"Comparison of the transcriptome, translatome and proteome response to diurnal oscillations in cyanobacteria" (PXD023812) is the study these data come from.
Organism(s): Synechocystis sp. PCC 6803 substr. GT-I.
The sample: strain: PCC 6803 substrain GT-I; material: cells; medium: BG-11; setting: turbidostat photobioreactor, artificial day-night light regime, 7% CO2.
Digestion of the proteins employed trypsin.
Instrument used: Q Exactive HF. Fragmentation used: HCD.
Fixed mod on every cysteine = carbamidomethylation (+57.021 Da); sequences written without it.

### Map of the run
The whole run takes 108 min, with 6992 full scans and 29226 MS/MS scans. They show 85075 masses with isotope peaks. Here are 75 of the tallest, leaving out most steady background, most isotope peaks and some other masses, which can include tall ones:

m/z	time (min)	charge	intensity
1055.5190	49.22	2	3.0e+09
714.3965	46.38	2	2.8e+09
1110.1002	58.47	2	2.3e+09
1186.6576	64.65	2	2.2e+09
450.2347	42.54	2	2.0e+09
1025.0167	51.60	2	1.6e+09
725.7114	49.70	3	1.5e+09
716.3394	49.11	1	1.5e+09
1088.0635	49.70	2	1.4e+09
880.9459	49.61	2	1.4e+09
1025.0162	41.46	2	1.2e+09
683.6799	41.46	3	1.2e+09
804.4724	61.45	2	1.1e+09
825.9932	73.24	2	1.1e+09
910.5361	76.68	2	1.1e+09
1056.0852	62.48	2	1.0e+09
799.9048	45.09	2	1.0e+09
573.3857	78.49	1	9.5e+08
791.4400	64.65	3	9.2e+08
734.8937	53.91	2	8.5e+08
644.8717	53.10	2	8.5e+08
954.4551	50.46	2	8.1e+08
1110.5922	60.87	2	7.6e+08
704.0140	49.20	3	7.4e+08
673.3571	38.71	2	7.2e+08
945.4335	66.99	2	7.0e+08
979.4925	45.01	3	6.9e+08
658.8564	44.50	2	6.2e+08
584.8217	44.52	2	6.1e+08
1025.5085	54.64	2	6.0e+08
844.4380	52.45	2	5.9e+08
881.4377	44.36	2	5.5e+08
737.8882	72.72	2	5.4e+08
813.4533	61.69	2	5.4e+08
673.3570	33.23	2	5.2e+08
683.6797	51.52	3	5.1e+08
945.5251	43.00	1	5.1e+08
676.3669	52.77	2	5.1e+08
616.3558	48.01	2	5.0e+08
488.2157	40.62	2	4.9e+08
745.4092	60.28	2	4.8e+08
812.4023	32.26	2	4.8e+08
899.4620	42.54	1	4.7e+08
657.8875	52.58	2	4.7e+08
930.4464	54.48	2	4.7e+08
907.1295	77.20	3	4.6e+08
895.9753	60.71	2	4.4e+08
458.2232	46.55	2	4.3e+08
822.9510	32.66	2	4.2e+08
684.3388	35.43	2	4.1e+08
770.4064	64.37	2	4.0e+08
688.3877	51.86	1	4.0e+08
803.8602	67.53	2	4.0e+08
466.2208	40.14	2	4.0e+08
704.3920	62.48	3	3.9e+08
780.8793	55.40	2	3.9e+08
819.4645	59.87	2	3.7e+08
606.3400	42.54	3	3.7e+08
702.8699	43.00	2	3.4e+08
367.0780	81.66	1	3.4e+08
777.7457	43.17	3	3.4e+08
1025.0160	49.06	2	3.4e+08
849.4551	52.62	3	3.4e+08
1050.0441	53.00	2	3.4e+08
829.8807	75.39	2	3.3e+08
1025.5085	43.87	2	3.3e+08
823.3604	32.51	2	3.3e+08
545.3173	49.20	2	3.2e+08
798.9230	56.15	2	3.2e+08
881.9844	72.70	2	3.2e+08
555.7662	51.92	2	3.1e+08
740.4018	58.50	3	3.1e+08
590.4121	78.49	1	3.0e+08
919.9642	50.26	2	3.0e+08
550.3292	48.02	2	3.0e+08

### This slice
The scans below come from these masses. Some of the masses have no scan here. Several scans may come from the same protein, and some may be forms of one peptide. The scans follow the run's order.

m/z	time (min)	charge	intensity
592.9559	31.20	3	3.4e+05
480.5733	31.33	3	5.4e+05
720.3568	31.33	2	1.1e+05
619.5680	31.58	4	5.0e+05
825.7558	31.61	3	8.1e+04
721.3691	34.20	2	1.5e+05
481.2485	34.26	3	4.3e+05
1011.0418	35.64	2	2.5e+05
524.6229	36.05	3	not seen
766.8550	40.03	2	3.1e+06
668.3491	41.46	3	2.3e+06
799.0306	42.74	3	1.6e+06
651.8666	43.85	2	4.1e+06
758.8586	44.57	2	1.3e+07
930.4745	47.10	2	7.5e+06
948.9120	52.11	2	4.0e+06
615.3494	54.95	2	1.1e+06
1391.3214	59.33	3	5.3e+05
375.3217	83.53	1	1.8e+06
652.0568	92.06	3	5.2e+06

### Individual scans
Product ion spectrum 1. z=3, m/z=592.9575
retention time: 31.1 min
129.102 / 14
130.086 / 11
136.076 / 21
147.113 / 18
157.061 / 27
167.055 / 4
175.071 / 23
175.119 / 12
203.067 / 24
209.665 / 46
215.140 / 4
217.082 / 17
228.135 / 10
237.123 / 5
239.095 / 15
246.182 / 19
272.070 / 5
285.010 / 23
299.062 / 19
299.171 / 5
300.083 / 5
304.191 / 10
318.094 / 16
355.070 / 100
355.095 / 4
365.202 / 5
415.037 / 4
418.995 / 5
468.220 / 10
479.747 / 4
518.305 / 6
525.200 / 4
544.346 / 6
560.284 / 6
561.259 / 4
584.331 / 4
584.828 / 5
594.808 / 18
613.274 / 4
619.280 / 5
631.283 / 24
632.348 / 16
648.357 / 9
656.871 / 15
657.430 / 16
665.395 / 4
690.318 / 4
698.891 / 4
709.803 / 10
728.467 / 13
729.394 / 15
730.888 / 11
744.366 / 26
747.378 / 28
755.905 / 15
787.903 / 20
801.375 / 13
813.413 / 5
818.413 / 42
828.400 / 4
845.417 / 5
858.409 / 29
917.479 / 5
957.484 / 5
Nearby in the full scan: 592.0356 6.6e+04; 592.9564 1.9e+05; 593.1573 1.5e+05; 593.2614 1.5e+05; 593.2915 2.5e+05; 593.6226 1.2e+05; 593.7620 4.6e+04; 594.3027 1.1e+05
Match: SDDM[Oxidation]QGRNEALNAIVK
Estimated probability: 0.99
From: DNA-directed RNA polymerase subunit beta (rpoB, P77965)
Peak annotations:
m/z 129.102: y1-H2O
m/z 130.086: y1-NH3
m/z 147.113: y1
m/z 175.071: a2
m/z 203.067: b2
m/z 246.182: y2
m/z 299.171: int ALN
m/z 300.083: b3-H2O
m/z 318.094: b3
m/z 525.200: b9++
m/z 544.346: y5
m/z 584.331: y11-NH3++
m/z 584.828: y11-NH3++ M+1
m/z 648.357: y12-NH3++
m/z 656.871: y12++
m/z 657.430: y6
m/z 709.803: b13++
m/z 728.467: y7
m/z 755.905: y14-CH4SO++
m/z 787.903: y14++
m/z 813.413: y15-CH4SO++
m/z 845.417: y15++

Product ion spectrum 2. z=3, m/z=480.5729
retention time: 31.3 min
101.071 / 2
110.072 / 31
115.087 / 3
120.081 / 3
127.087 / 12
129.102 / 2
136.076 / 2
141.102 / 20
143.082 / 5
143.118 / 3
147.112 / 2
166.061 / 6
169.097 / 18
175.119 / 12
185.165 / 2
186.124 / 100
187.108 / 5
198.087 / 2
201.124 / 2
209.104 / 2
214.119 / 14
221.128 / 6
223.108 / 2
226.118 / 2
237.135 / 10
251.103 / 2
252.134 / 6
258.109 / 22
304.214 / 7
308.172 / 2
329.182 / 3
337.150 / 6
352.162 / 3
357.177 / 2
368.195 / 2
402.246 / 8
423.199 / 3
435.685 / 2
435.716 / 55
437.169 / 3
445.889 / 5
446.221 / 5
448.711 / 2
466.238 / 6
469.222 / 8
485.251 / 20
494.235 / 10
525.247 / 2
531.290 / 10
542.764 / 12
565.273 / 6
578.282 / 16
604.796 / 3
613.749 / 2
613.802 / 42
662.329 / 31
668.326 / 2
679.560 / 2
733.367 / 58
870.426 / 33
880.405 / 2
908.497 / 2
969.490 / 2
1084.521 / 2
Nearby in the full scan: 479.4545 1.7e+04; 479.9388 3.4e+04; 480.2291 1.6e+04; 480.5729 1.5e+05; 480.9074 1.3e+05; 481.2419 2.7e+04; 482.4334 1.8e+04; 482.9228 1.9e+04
Match: NVAADVHAMEQVR
Estimated probability: 0.99
From: Glutamyl-tRNA reductase (hemA, P28463)
Peak annotations:
m/z 101.071: Imm-Q
m/z 110.072: Imm-H
m/z 115.087: int AA-CO
m/z 143.082: int AA
m/z 175.119: y1
m/z 186.124: a2
m/z 209.104: int HA
m/z 214.119: b2
m/z 237.135: int VH
m/z 258.109: int EQ
m/z 308.172: int VHA
m/z 352.162: int DVH
m/z 357.177: int EQV
m/z 402.246: y3
m/z 423.199: int ADVH
m/z 435.716: y7++
m/z 485.251: y8++
m/z 531.290: y4
m/z 542.764: y9++
m/z 578.282: y10++
m/z 604.796: y11-H2O++
m/z 613.802: y11++
m/z 662.329: y5
m/z 733.367: y6
m/z 870.426: y7
m/z 969.490: y8
m/z 1084.521: y9

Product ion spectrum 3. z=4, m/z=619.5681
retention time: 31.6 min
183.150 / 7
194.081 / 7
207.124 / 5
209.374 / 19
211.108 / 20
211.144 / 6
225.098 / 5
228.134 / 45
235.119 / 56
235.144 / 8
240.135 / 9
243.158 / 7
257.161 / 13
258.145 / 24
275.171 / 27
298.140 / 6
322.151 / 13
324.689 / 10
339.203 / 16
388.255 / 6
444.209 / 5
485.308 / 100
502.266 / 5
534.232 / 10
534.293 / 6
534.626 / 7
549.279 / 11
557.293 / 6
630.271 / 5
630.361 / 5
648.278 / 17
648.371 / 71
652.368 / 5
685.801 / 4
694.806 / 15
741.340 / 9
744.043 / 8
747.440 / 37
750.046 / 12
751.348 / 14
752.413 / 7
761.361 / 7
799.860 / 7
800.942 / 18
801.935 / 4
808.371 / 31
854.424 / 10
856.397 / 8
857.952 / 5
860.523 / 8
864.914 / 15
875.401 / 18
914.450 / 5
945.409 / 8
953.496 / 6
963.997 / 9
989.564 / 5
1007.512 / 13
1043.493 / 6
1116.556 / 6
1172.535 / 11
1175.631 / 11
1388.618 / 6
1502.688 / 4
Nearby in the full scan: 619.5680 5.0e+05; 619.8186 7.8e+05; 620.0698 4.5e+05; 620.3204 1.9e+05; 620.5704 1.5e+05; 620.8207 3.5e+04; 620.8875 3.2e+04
Match: VQPHSPDNPAEKGEEIVYPIQK
Estimated probability: 0.99
From: DNA-directed RNA polymerase subunit beta (rpoB, P77965)
Peak annotations:
m/z 183.150: int PI-CO
m/z 207.124: int PH-CO
m/z 211.108: b2-NH3
m/z 211.144: int PI
m/z 225.098: int HS
m/z 228.134: b2
m/z 235.119: int PH
m/z 243.158: y4++
m/z 257.161: y2-H2O
m/z 258.145: y2-NH3
m/z 275.171: y2
m/z 298.140: int PAE
m/z 322.151: int PHS
m/z 324.689: y5++
m/z 339.203: int PIQ
m/z 388.255: y3
m/z 444.209: int EKGE
m/z 485.308: y4
m/z 502.266: int YPIQ
m/z 534.232: int PHSPD
m/z 534.293: y14+++
m/z 534.626: y14+++ M+1
m/z 549.279: b5
m/z 648.278: int PHSPDN
m/z 648.371: y5
m/z 652.368: y11++
m/z 747.440: y6
m/z 750.046: y20+++
m/z 752.413: y13++
m/z 761.361: b7
m/z 799.860: b15-NH3++
m/z 808.371: b15++
m/z 856.397: b16-NH3++
m/z 857.952: y15++
m/z 860.523: y7
m/z 864.914: b16++
m/z 875.401: b8
m/z 914.450: b17++
m/z 963.997: y17++
m/z 989.564: y8
m/z 1007.512: y18++
m/z 1043.493: b10
m/z 1172.535: b11
m/z 1175.631: y10

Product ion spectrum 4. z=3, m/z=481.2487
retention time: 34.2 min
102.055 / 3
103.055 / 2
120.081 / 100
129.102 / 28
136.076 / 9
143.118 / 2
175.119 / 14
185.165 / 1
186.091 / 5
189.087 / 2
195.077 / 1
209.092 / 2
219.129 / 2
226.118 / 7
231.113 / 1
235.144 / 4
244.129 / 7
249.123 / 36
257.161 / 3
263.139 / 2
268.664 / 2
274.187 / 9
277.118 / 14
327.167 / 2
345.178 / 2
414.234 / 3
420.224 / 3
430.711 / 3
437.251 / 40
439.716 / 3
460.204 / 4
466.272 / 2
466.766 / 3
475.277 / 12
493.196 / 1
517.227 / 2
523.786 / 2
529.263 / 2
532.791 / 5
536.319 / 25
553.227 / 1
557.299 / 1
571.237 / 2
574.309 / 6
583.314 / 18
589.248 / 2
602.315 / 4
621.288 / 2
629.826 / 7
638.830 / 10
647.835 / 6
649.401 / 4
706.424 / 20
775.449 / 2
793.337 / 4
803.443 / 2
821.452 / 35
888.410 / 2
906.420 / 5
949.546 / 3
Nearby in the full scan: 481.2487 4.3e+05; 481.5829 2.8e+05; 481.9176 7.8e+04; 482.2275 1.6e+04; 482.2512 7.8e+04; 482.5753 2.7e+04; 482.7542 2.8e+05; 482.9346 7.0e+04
Match: FETDKN[Deamidated]GLVYVR
Estimated probability: 0.99
From: DNA-directed RNA polymerase subunit beta (rpoB, P77965)
Peak annotations:
m/z 102.055: Imm-E
m/z 120.081: Imm-F
m/z 136.076: Imm-Y
m/z 175.119: y1
m/z 219.129: y3++
m/z 235.144: int VY-CO
m/z 244.129: int DK
m/z 249.123: a2
m/z 257.161: y2-NH3
m/z 263.139: int VY
m/z 268.664: y4++
m/z 274.187: y2
m/z 277.118: b2
m/z 327.167: int TDK-H2O
m/z 345.178: int TDK
m/z 414.234: int KN[Deamidated]GL
m/z 420.224: y3-NH3
m/z 437.251: y3
m/z 460.204: int TDKN[Deamidated]
m/z 466.766: y8-NH3++
m/z 475.277: y8++
m/z 493.196: b4
m/z 523.786: y9-H2O++
m/z 532.791: y9++
m/z 536.319: y4
m/z 574.309: y10-H2O++
m/z 583.314: y10++
m/z 621.288: b5
m/z 638.830: y11-H2O++
m/z 647.835: y11++
m/z 649.401: y5
m/z 706.424: y6
m/z 793.337: b7
m/z 821.452: y7
m/z 888.410: b8-H2O
m/z 906.420: b8
m/z 949.546: y8

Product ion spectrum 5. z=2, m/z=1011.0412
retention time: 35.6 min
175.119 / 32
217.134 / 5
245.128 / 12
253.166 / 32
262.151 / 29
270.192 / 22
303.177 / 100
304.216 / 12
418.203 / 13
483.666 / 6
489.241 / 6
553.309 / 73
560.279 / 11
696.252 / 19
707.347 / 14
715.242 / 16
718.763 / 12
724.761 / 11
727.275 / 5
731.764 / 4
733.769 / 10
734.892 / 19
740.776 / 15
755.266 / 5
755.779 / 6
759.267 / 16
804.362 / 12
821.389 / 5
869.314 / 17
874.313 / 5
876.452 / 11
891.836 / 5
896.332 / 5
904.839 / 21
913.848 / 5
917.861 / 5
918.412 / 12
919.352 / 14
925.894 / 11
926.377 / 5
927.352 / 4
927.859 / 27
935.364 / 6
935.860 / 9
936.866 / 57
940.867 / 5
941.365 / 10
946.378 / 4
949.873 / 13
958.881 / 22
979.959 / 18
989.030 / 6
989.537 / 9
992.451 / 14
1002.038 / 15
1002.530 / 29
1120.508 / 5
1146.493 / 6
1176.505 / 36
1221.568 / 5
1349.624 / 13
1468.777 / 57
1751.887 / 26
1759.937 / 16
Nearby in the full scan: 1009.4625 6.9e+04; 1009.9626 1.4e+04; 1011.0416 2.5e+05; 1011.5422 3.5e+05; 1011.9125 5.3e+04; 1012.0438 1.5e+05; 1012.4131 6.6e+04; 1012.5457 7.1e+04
Match: LRPGEPPTVSGGQQLLESR
Estimated probability: 0.60
From: DNA-directed RNA polymerase subunit beta (rpoB, P77965), if the peptide is right
Peak annotations:
m/z 175.119: y1
m/z 253.166: b2-NH3
m/z 262.151: y2
m/z 270.192: b2
m/z 553.309: b5
m/z 734.892: y14++
m/z 876.452: y17++
m/z 1002.038: parent-H2O++
m/z 1002.530: parent-NH3++
m/z 1468.777: y14
m/z 1751.887: y17
m/z 1759.937: b17

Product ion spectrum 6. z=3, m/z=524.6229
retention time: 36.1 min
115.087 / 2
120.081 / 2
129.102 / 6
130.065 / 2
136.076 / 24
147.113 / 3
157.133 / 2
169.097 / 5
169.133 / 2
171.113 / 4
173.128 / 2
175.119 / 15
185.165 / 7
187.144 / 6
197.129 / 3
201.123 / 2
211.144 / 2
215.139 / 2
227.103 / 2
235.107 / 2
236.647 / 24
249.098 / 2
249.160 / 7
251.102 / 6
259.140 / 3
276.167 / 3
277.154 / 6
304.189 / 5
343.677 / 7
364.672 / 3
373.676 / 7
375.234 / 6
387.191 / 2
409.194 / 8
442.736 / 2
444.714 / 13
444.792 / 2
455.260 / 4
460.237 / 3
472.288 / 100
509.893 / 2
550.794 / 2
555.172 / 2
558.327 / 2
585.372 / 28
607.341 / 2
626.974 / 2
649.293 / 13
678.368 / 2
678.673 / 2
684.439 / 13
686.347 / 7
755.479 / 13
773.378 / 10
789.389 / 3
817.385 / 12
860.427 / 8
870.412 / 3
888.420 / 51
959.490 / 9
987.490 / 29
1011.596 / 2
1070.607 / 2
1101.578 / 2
Match: EARYEPAAVLPVTR
Estimated probability: 0.99
From: Ssl0242 protein (ssl0242, P74470)
Peak annotations:
m/z 136.076: Imm-Y
m/z 169.097: int PA
m/z 169.133: int PV-CO
m/z 171.113: int AV
m/z 173.128: int VT-CO
m/z 175.119: y1
m/z 197.129: int PV
m/z 201.123: int VT
m/z 211.144: int LP
m/z 227.103: int EP
m/z 236.647: y4++
m/z 259.140: y2-NH3
m/z 276.167: y2
m/z 364.672: b6-H2O++
m/z 373.676: b6++
m/z 375.234: y3
m/z 409.194: b7++
m/z 444.714: b8++
m/z 455.260: y4-NH3
m/z 472.288: y4
m/z 550.794: b10++
m/z 585.372: y5
m/z 649.293: b5
m/z 684.439: y6
m/z 755.479: y7
m/z 789.389: a7
m/z 817.385: b7
m/z 860.427: a8
m/z 870.412: b8-H2O
m/z 888.420: b8
m/z 959.490: a9
m/z 987.490: b9

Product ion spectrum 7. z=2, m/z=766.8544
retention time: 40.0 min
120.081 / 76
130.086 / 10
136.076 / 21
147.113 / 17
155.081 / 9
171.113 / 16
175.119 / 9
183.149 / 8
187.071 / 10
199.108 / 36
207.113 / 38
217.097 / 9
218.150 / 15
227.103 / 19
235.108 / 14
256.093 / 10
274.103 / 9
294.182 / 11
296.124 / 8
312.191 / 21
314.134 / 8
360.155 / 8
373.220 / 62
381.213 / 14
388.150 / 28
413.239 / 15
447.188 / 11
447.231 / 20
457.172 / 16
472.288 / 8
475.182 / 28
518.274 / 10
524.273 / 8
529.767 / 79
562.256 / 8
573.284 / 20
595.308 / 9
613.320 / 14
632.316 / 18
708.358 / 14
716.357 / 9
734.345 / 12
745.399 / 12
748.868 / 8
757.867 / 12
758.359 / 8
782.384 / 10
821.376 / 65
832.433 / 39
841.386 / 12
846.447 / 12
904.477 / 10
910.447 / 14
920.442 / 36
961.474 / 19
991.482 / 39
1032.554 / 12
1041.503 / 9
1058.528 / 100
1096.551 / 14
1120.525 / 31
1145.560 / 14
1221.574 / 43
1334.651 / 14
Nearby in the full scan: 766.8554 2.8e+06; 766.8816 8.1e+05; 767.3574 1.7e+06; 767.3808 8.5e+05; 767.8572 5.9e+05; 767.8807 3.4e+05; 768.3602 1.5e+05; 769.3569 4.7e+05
Match: DASYSVQM[Oxidation]YVPTR
Estimated probability: 0.90
From: DNA-directed RNA polymerase subunit beta (rpoB, P77965)
Peak annotations:
m/z 136.076: Imm-Y
m/z 175.119: y1
m/z 187.071: b2
m/z 256.093: b3-H2O
m/z 274.103: b3
m/z 373.220: y3
m/z 472.288: y4
m/z 782.384: y6
m/z 846.447: y7-CH4SO
m/z 910.447: y7
m/z 1032.554: y9-CH4SO
m/z 1096.551: y9

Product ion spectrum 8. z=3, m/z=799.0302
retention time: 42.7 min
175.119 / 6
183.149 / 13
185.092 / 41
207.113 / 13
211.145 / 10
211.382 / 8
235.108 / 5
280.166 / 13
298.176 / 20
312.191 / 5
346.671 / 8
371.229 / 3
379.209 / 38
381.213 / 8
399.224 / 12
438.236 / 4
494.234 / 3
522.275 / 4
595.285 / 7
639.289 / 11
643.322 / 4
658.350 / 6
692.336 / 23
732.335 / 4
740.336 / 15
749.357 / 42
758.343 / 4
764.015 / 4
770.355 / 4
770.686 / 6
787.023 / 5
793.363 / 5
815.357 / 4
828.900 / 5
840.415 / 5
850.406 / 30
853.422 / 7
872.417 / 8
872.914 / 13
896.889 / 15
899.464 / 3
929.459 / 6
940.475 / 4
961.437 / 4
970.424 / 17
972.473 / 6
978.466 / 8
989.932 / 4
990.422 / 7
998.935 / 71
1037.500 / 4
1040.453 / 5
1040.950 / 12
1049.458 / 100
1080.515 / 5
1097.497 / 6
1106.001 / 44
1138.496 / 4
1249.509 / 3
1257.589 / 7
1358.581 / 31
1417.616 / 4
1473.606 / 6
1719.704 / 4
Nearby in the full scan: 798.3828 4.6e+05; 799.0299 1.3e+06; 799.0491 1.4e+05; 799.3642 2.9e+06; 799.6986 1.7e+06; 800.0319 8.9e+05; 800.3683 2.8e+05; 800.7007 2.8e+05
Match: SPLTGFYRN[Deamidated]GYCQTGPTDFGR
Estimated probability: 0.99
From: Slr1628 protein (slr1628, P74345)
Peak annotations:
m/z 175.119: y1
m/z 183.149: int PL-CO
m/z 185.092: b2
m/z 211.145: int PL
m/z 280.166: b3-H2O
m/z 298.176: b3
m/z 312.191: int PLT
m/z 346.671: y6++
m/z 371.229: a4
m/z 379.209: y3
m/z 381.213: b4-H2O
m/z 399.224: b4
m/z 438.236: b5-H2O
m/z 494.234: y4
m/z 595.285: y5
m/z 692.336: y6
m/z 732.335: y7-NH3
m/z 749.357: y7
m/z 793.363: parent-NH3+++
m/z 815.357: y14++
m/z 850.406: y8
m/z 896.889: y15++
m/z 961.437: y9-NH3
m/z 970.424: y16++
m/z 978.466: y9
m/z 989.932: y17-H2O++
m/z 990.422: y17-NH3++
m/z 998.935: y17++
m/z 1037.500: b9
m/z 1040.453: y18-H2O++
m/z 1040.950: y18-NH3++
m/z 1049.458: y18++
m/z 1097.497: y19-NH3++
m/z 1106.001: y19++
m/z 1138.496: y10
m/z 1257.589: b11
m/z 1358.581: y12
m/z 1417.616: b12
m/z 1473.606: y13

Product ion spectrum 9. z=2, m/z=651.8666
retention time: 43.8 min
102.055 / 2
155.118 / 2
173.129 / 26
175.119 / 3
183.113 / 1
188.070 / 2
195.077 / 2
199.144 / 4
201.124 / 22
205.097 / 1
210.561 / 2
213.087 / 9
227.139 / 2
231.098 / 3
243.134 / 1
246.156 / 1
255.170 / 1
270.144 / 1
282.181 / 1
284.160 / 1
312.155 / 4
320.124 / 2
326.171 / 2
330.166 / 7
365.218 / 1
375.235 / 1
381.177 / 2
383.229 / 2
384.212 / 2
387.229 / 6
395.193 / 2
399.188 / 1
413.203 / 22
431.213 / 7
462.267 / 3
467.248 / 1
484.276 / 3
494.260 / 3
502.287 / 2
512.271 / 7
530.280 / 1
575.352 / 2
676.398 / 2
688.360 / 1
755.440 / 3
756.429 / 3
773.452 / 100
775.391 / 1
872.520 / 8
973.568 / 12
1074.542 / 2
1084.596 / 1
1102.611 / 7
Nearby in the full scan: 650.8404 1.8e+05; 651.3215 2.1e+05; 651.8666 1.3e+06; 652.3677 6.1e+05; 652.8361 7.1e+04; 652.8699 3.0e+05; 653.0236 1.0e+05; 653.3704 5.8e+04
Match: SLETVPTISSLR
Estimated probability: 0.99
From: Glutamyl-tRNA reductase (hemA, P28463)
Peak annotations:
m/z 102.055: Imm-E
m/z 173.129: a2
m/z 175.119: y1
m/z 183.113: b2-H2O
m/z 201.124: b2
m/z 213.087: int ET-H2O
m/z 231.098: int ET
m/z 243.134: int LE
m/z 312.155: b3-H2O
m/z 330.166: b3
m/z 375.235: y3
m/z 387.229: y7++
m/z 413.203: b4-H2O
m/z 431.213: b4
m/z 462.267: y4
m/z 502.287: a5
m/z 512.271: b5-H2O
m/z 530.280: b5
m/z 575.352: y5
m/z 676.398: y6
m/z 755.440: y7-H2O
m/z 756.429: y7-NH3
m/z 773.452: y7
m/z 872.520: y8
m/z 973.568: y9
m/z 1084.596: y10-H2O
m/z 1102.611: y10

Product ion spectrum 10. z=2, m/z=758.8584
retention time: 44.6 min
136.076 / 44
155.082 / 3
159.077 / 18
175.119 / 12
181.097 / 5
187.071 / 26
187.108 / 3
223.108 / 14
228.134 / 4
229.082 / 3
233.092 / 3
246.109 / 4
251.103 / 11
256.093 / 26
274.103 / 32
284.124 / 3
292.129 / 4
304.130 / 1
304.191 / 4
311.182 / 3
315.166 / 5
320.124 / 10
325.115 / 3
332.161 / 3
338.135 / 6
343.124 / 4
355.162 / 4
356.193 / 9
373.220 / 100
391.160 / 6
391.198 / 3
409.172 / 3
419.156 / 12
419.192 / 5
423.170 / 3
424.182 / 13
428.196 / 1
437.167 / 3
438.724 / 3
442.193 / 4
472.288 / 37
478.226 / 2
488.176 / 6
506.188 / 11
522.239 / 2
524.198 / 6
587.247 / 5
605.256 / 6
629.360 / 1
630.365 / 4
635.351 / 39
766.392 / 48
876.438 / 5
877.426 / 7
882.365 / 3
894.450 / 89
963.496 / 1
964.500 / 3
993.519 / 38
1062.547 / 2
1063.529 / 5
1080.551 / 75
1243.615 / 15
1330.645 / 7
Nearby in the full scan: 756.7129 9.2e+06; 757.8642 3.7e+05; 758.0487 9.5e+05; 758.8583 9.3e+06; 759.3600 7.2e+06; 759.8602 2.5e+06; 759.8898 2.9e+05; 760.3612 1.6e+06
Compared with scan 7, the neutral mass is about 15.99 Da lighter. Recurring here: scan 7's b2, b3, y1, y3 and y4. Shifted by that mass: scan 7's y6 to 766.392, y7 to 894.450, y9 to 1080.551.
Match: DASYSVQMYVPTR
Estimated probability: 0.99
From: DNA-directed RNA polymerase subunit beta (rpoB, P77965)
Peak annotations:
m/z 136.076: Imm-Y
m/z 159.077: a2
m/z 175.119: y1
m/z 187.071: b2
m/z 187.108: int SV
m/z 223.108: int SY-CO
m/z 228.134: int VQ
m/z 233.092: int SY-H2O
m/z 246.109: a3
m/z 251.103: int SY
m/z 256.093: b3-H2O
m/z 274.103: b3
m/z 315.166: int SVQ
m/z 320.124: int SYS-H2O
m/z 338.135: int SYS
m/z 356.193: y3-NH3
m/z 373.220: y3
m/z 409.172: a4
m/z 419.156: b4-H2O
m/z 423.170: int QMY
m/z 437.167: b4
m/z 438.724: y7-H2O++
m/z 472.288: y4
m/z 506.188: b5-H2O
m/z 522.239: int VQMY
m/z 524.198: b5
m/z 605.256: b6-H2O
m/z 635.351: y5
m/z 766.392: y6
m/z 876.438: y7-H2O
m/z 877.426: y7-NH3
m/z 882.365: b8
m/z 894.450: y7
m/z 993.519: y8
m/z 1062.547: y9-H2O
m/z 1063.529: y9-NH3
m/z 1080.551: y9
m/z 1243.615: y10
m/z 1330.645: y11

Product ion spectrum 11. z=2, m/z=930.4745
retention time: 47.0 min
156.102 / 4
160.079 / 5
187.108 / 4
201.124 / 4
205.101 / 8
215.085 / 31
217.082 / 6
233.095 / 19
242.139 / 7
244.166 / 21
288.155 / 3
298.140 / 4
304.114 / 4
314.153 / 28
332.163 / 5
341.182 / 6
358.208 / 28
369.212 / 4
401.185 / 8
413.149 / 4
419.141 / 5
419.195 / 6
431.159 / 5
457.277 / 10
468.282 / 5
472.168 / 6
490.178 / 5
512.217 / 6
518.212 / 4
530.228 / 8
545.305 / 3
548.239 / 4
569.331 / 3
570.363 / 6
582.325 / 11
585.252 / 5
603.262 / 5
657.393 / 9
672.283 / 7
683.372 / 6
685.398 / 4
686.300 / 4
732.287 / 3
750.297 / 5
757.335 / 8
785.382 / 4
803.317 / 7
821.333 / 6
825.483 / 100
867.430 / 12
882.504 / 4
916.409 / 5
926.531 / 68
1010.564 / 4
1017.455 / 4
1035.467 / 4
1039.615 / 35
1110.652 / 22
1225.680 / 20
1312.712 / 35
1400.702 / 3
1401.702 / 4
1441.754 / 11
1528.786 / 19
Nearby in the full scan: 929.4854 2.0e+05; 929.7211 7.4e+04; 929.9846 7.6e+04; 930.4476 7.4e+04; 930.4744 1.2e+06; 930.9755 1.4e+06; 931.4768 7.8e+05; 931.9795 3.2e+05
Match: MTVSESDALTPASLVNPK
Estimated probability: 0.99
From: DNA-directed RNA polymerase subunit beta (rpoB, P77965)
Peak annotations:
m/z 187.108: int VS
m/z 201.124: int TV
m/z 205.101: a2
m/z 215.085: b2-H2O
m/z 217.082: int SE
m/z 233.095: b2
m/z 244.166: y2
m/z 288.155: int TVS
m/z 304.114: int SES
m/z 314.153: b3-H2O
m/z 332.163: b3
m/z 341.182: y3-NH3
m/z 358.208: y3
m/z 369.212: int PASL
m/z 401.185: b4-H2O
m/z 419.141: int SESD
m/z 419.195: b4
m/z 457.277: y4
m/z 468.282: int PASLV
m/z 530.228: b5-H2O
m/z 548.239: b5
m/z 570.363: y5
m/z 582.325: int PASLVN
m/z 657.393: y6
m/z 732.287: b7-H2O
m/z 750.297: b7
m/z 803.317: b8-H2O
m/z 821.333: b8
m/z 825.483: y8
m/z 916.409: b9-H2O
m/z 926.531: y9
m/z 1017.455: b10-H2O
m/z 1035.467: b10
m/z 1039.615: y10
m/z 1110.652: y11
m/z 1225.680: y12
m/z 1312.712: y13
m/z 1441.754: y14
m/z 1528.786: y15

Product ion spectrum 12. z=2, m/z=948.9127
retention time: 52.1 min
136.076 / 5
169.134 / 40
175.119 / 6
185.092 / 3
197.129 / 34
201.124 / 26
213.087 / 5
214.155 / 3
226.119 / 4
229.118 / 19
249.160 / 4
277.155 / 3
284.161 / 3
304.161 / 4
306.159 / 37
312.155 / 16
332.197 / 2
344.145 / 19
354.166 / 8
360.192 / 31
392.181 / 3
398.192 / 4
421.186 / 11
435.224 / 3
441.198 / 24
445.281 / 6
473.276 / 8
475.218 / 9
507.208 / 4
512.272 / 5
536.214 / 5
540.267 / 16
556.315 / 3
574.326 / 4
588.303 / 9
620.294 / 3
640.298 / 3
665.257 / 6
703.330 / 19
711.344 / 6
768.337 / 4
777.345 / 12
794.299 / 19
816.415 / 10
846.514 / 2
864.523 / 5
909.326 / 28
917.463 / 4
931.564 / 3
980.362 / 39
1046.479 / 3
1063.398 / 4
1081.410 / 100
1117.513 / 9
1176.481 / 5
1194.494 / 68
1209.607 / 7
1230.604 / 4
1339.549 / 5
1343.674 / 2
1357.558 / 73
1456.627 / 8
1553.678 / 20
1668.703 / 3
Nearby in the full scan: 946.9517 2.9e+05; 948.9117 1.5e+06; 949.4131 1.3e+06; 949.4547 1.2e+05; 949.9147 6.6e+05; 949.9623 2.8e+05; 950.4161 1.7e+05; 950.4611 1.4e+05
Match: DLDPVYLTADEEDDMR
Estimated probability: 0.99
From: DNA-directed RNA polymerase subunit beta (rpoB, P77965)
Peak annotations:
m/z 136.076: Imm-Y
m/z 169.134: int PV-CO
m/z 175.119: y1
m/z 185.092: int DP-CO
m/z 197.129: int PV
m/z 201.124: a2
m/z 213.087: int DP
m/z 229.118: b2
m/z 249.160: int YL-CO
m/z 277.155: int YL
m/z 306.159: y2
m/z 312.155: int DPV
m/z 344.145: b3
m/z 360.192: int PVY
m/z 421.186: y3
m/z 441.198: b4
m/z 473.276: int PVYL
m/z 475.218: int DPVY
m/z 512.272: a5
m/z 536.214: y4
m/z 540.267: b5
m/z 574.326: int PVYLT
m/z 665.257: y5
m/z 703.330: b6
m/z 768.337: y13-H2O++
m/z 777.345: y13++
m/z 794.299: y6
m/z 816.415: b7
m/z 909.326: y7
m/z 917.463: b8
m/z 980.362: y8
m/z 1063.398: y9-H2O
m/z 1081.410: y9
m/z 1176.481: y10-H2O
m/z 1194.494: y10
m/z 1339.549: y11-H2O
m/z 1357.558: y11
m/z 1456.627: y12
m/z 1553.678: y13
m/z 1668.703: y14

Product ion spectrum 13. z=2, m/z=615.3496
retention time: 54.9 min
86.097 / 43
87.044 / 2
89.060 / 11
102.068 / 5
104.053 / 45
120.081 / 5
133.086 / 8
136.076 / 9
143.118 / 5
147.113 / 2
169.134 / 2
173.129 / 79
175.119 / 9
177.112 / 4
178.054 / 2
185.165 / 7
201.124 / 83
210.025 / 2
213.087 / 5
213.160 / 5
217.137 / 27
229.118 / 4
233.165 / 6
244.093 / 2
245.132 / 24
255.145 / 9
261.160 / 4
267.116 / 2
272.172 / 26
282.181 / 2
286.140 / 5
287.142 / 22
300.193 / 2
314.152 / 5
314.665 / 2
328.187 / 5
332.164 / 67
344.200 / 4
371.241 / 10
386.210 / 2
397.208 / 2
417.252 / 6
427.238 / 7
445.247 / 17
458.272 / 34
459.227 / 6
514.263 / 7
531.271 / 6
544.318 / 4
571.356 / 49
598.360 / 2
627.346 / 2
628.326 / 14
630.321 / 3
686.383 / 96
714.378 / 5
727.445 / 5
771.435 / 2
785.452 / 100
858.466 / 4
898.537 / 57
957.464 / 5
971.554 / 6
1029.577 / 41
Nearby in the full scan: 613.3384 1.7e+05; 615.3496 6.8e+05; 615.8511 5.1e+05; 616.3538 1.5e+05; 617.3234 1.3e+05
Match: SLMLVDISVPR
Estimated probability: 0.99
From: Glutamyl-tRNA reductase (hemA, P28463)
Peak annotations:
m/z 86.097: Imm-L/I
m/z 104.053: Imm-M
m/z 173.129: a2
m/z 175.119: y1
m/z 185.165: int LV-CO
m/z 201.124: b2
m/z 213.160: int LV
m/z 217.137: int LM-CO
m/z 229.118: int DI
m/z 245.132: int LM
m/z 255.145: y2-NH3
m/z 272.172: y2
m/z 282.181: int ISV-H2O
m/z 300.193: int ISV
m/z 314.152: b3-H2O
m/z 328.187: int LVD
m/z 332.164: b3
m/z 344.200: int MLV
m/z 371.241: y3
m/z 417.252: a4
m/z 427.238: b4-H2O
m/z 445.247: b4
m/z 458.272: y4
m/z 459.227: int MLVD
m/z 544.318: b5
m/z 571.356: y5
m/z 686.383: y6
m/z 785.452: y7
m/z 898.537: y8
m/z 1029.577: y9

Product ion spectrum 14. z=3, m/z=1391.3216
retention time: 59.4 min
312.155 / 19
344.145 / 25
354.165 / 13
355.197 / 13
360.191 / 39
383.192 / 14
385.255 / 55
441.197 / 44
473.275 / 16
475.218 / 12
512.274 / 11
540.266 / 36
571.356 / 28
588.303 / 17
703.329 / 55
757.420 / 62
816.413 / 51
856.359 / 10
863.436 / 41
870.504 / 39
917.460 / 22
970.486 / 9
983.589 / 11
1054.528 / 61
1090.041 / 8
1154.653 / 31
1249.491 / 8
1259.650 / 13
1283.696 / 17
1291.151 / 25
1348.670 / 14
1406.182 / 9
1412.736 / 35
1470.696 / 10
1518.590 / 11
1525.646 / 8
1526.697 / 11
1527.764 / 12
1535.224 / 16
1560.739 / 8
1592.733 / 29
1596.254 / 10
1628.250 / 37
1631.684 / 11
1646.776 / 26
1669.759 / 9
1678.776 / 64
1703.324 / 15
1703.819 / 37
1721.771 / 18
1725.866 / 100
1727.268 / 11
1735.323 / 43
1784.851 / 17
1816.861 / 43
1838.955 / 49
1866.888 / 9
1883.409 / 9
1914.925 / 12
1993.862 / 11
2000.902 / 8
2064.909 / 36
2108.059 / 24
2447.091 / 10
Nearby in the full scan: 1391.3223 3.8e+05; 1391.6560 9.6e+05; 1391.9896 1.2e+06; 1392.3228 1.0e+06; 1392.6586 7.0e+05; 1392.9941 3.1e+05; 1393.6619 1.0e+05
Relative to scan 12, the neutral mass is about 2275.13 Da heavier. The peaks in common include scan 12's b3, b4, b5, b6, b7 and b8. Shifted by that mass, divided by the ion's charge: scan 12's y13++ to 1914.925 (y35++ here).
Match: DLDPVYLTADEEDDM[Oxidation]RVAPGDIPTDEEGNIIGESVPIR
Estimated probability: 0.99
From: DNA-directed RNA polymerase subunit beta (rpoB, P77965)
Peak annotations:
m/z 312.155: int DPV
m/z 344.145: b3
m/z 360.191: int PVY
m/z 383.192: int PGDI
m/z 385.255: y3
m/z 441.197: b4
m/z 473.275: int PVYL
m/z 475.218: int DPVY
m/z 512.274: a5
m/z 540.266: b5
m/z 571.356: y5
m/z 703.329: b6
m/z 757.420: y7
m/z 816.413: b7
m/z 863.436: y16++
m/z 870.504: y8
m/z 917.460: b8
m/z 970.486: b9-H2O
m/z 983.589: y9
m/z 1054.528: y20++
m/z 1090.041: y21++
m/z 1154.653: y11
m/z 1283.696: y12
m/z 1291.151: y24++
m/z 1348.670: y25++
m/z 1406.182: y26++
m/z 1412.736: y13
m/z 1470.696: y27++
m/z 1526.697: y28-NH3++
m/z 1527.764: y14
m/z 1535.224: y28++
m/z 1560.739: y29-CH4SO++
m/z 1592.733: y29++
m/z 1596.254: y30-CH4SO++
m/z 1628.250: y30++
m/z 1646.776: y31-CH4SO++
m/z 1669.759: y31-H2O++
m/z 1678.776: y31++
m/z 1703.324: y32-CH4SO++
m/z 1703.819: y32-CH4SO++ M+1
m/z 1725.866: y16
m/z 1735.323: y32++
m/z 1784.851: y33-CH4SO++
m/z 1816.861: y33++
m/z 1838.955: y17
m/z 1914.925: y35++
m/z 1993.862: b17
m/z 2000.902: b18-CH4SO
m/z 2064.909: b18
m/z 2108.059: y20
m/z 2447.091: b22

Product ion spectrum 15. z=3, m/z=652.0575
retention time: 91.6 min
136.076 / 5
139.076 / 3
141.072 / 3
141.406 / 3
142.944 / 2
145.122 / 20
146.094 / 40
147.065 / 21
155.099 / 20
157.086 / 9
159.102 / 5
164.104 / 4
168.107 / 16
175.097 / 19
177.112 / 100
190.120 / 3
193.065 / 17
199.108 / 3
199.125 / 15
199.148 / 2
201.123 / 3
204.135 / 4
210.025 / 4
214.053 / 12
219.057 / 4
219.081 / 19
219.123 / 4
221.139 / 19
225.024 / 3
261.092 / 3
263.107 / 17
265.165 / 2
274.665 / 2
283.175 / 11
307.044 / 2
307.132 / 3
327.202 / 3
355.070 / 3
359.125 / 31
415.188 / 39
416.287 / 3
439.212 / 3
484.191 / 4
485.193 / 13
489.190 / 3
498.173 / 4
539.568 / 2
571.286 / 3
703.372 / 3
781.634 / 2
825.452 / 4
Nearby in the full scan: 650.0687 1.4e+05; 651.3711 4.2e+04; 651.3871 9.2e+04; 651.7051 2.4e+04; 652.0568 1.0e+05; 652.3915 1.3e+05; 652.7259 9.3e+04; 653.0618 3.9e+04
Match: unknown

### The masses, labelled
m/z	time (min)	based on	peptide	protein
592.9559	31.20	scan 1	SDDM[Oxidation]QGRNEALNAIVK	rpoB
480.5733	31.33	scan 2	NVAADVHAMEQVR	hemA
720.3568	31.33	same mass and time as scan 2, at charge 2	NVAADVHAMEQVR	hemA
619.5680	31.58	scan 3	VQPHSPDNPAEKGEEIVYPIQK	rpoB
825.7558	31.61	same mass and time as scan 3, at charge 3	VQPHSPDNPAEKGEEIVYPIQK	rpoB
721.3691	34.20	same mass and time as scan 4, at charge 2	FETDKN[Deamidated]GLVYVR	rpoB
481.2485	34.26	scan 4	FETDKN[Deamidated]GLVYVR	rpoB
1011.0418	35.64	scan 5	LRPGEPPTVSGGQQLLESR (uncertain)	rpoB, if the peptide is right
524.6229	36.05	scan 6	EARYEPAAVLPVTR	Ssl0242 protein (P74470)
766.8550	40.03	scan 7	DASYSVQM[Oxidation]YVPTR	rpoB
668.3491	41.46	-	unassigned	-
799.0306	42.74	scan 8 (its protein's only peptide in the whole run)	SPLTGFYRN[Deamidated]GYCQTGPTDFGR	Slr1628 protein (P74345) (rests on one peptide)
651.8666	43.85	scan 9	SLETVPTISSLR	hemA
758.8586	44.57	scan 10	DASYSVQMYVPTR	rpoB
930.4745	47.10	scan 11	MTVSESDALTPASLVNPK	rpoB
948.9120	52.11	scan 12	DLDPVYLTADEEDDMR	rpoB
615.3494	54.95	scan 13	SLMLVDISVPR	hemA
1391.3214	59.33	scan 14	DLDPVYLTADEEDDM[Oxidation]RVAPGDIPTDEEGNIIGESVPIR	rpoB
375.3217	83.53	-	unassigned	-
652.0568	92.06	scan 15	unassigned	-

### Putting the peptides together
- Scans 1, 3, 4, 7, 10, 11, 12 and 14: 7 peptides of DNA-directed RNA polymerase subunit beta (rpoB, P77965). These scans cover residues 70-82, 157-168, 333-350, 456-493, 590-611 and 1012-1027 of its 1102 residues. Scan 5 may belong here too.
- Scans 2, 9 and 13: 3 peptides of Glutamyl-tRNA reductase (hemA, P28463). These scans cover residues 273-296 and 338-349 of its 427 residues.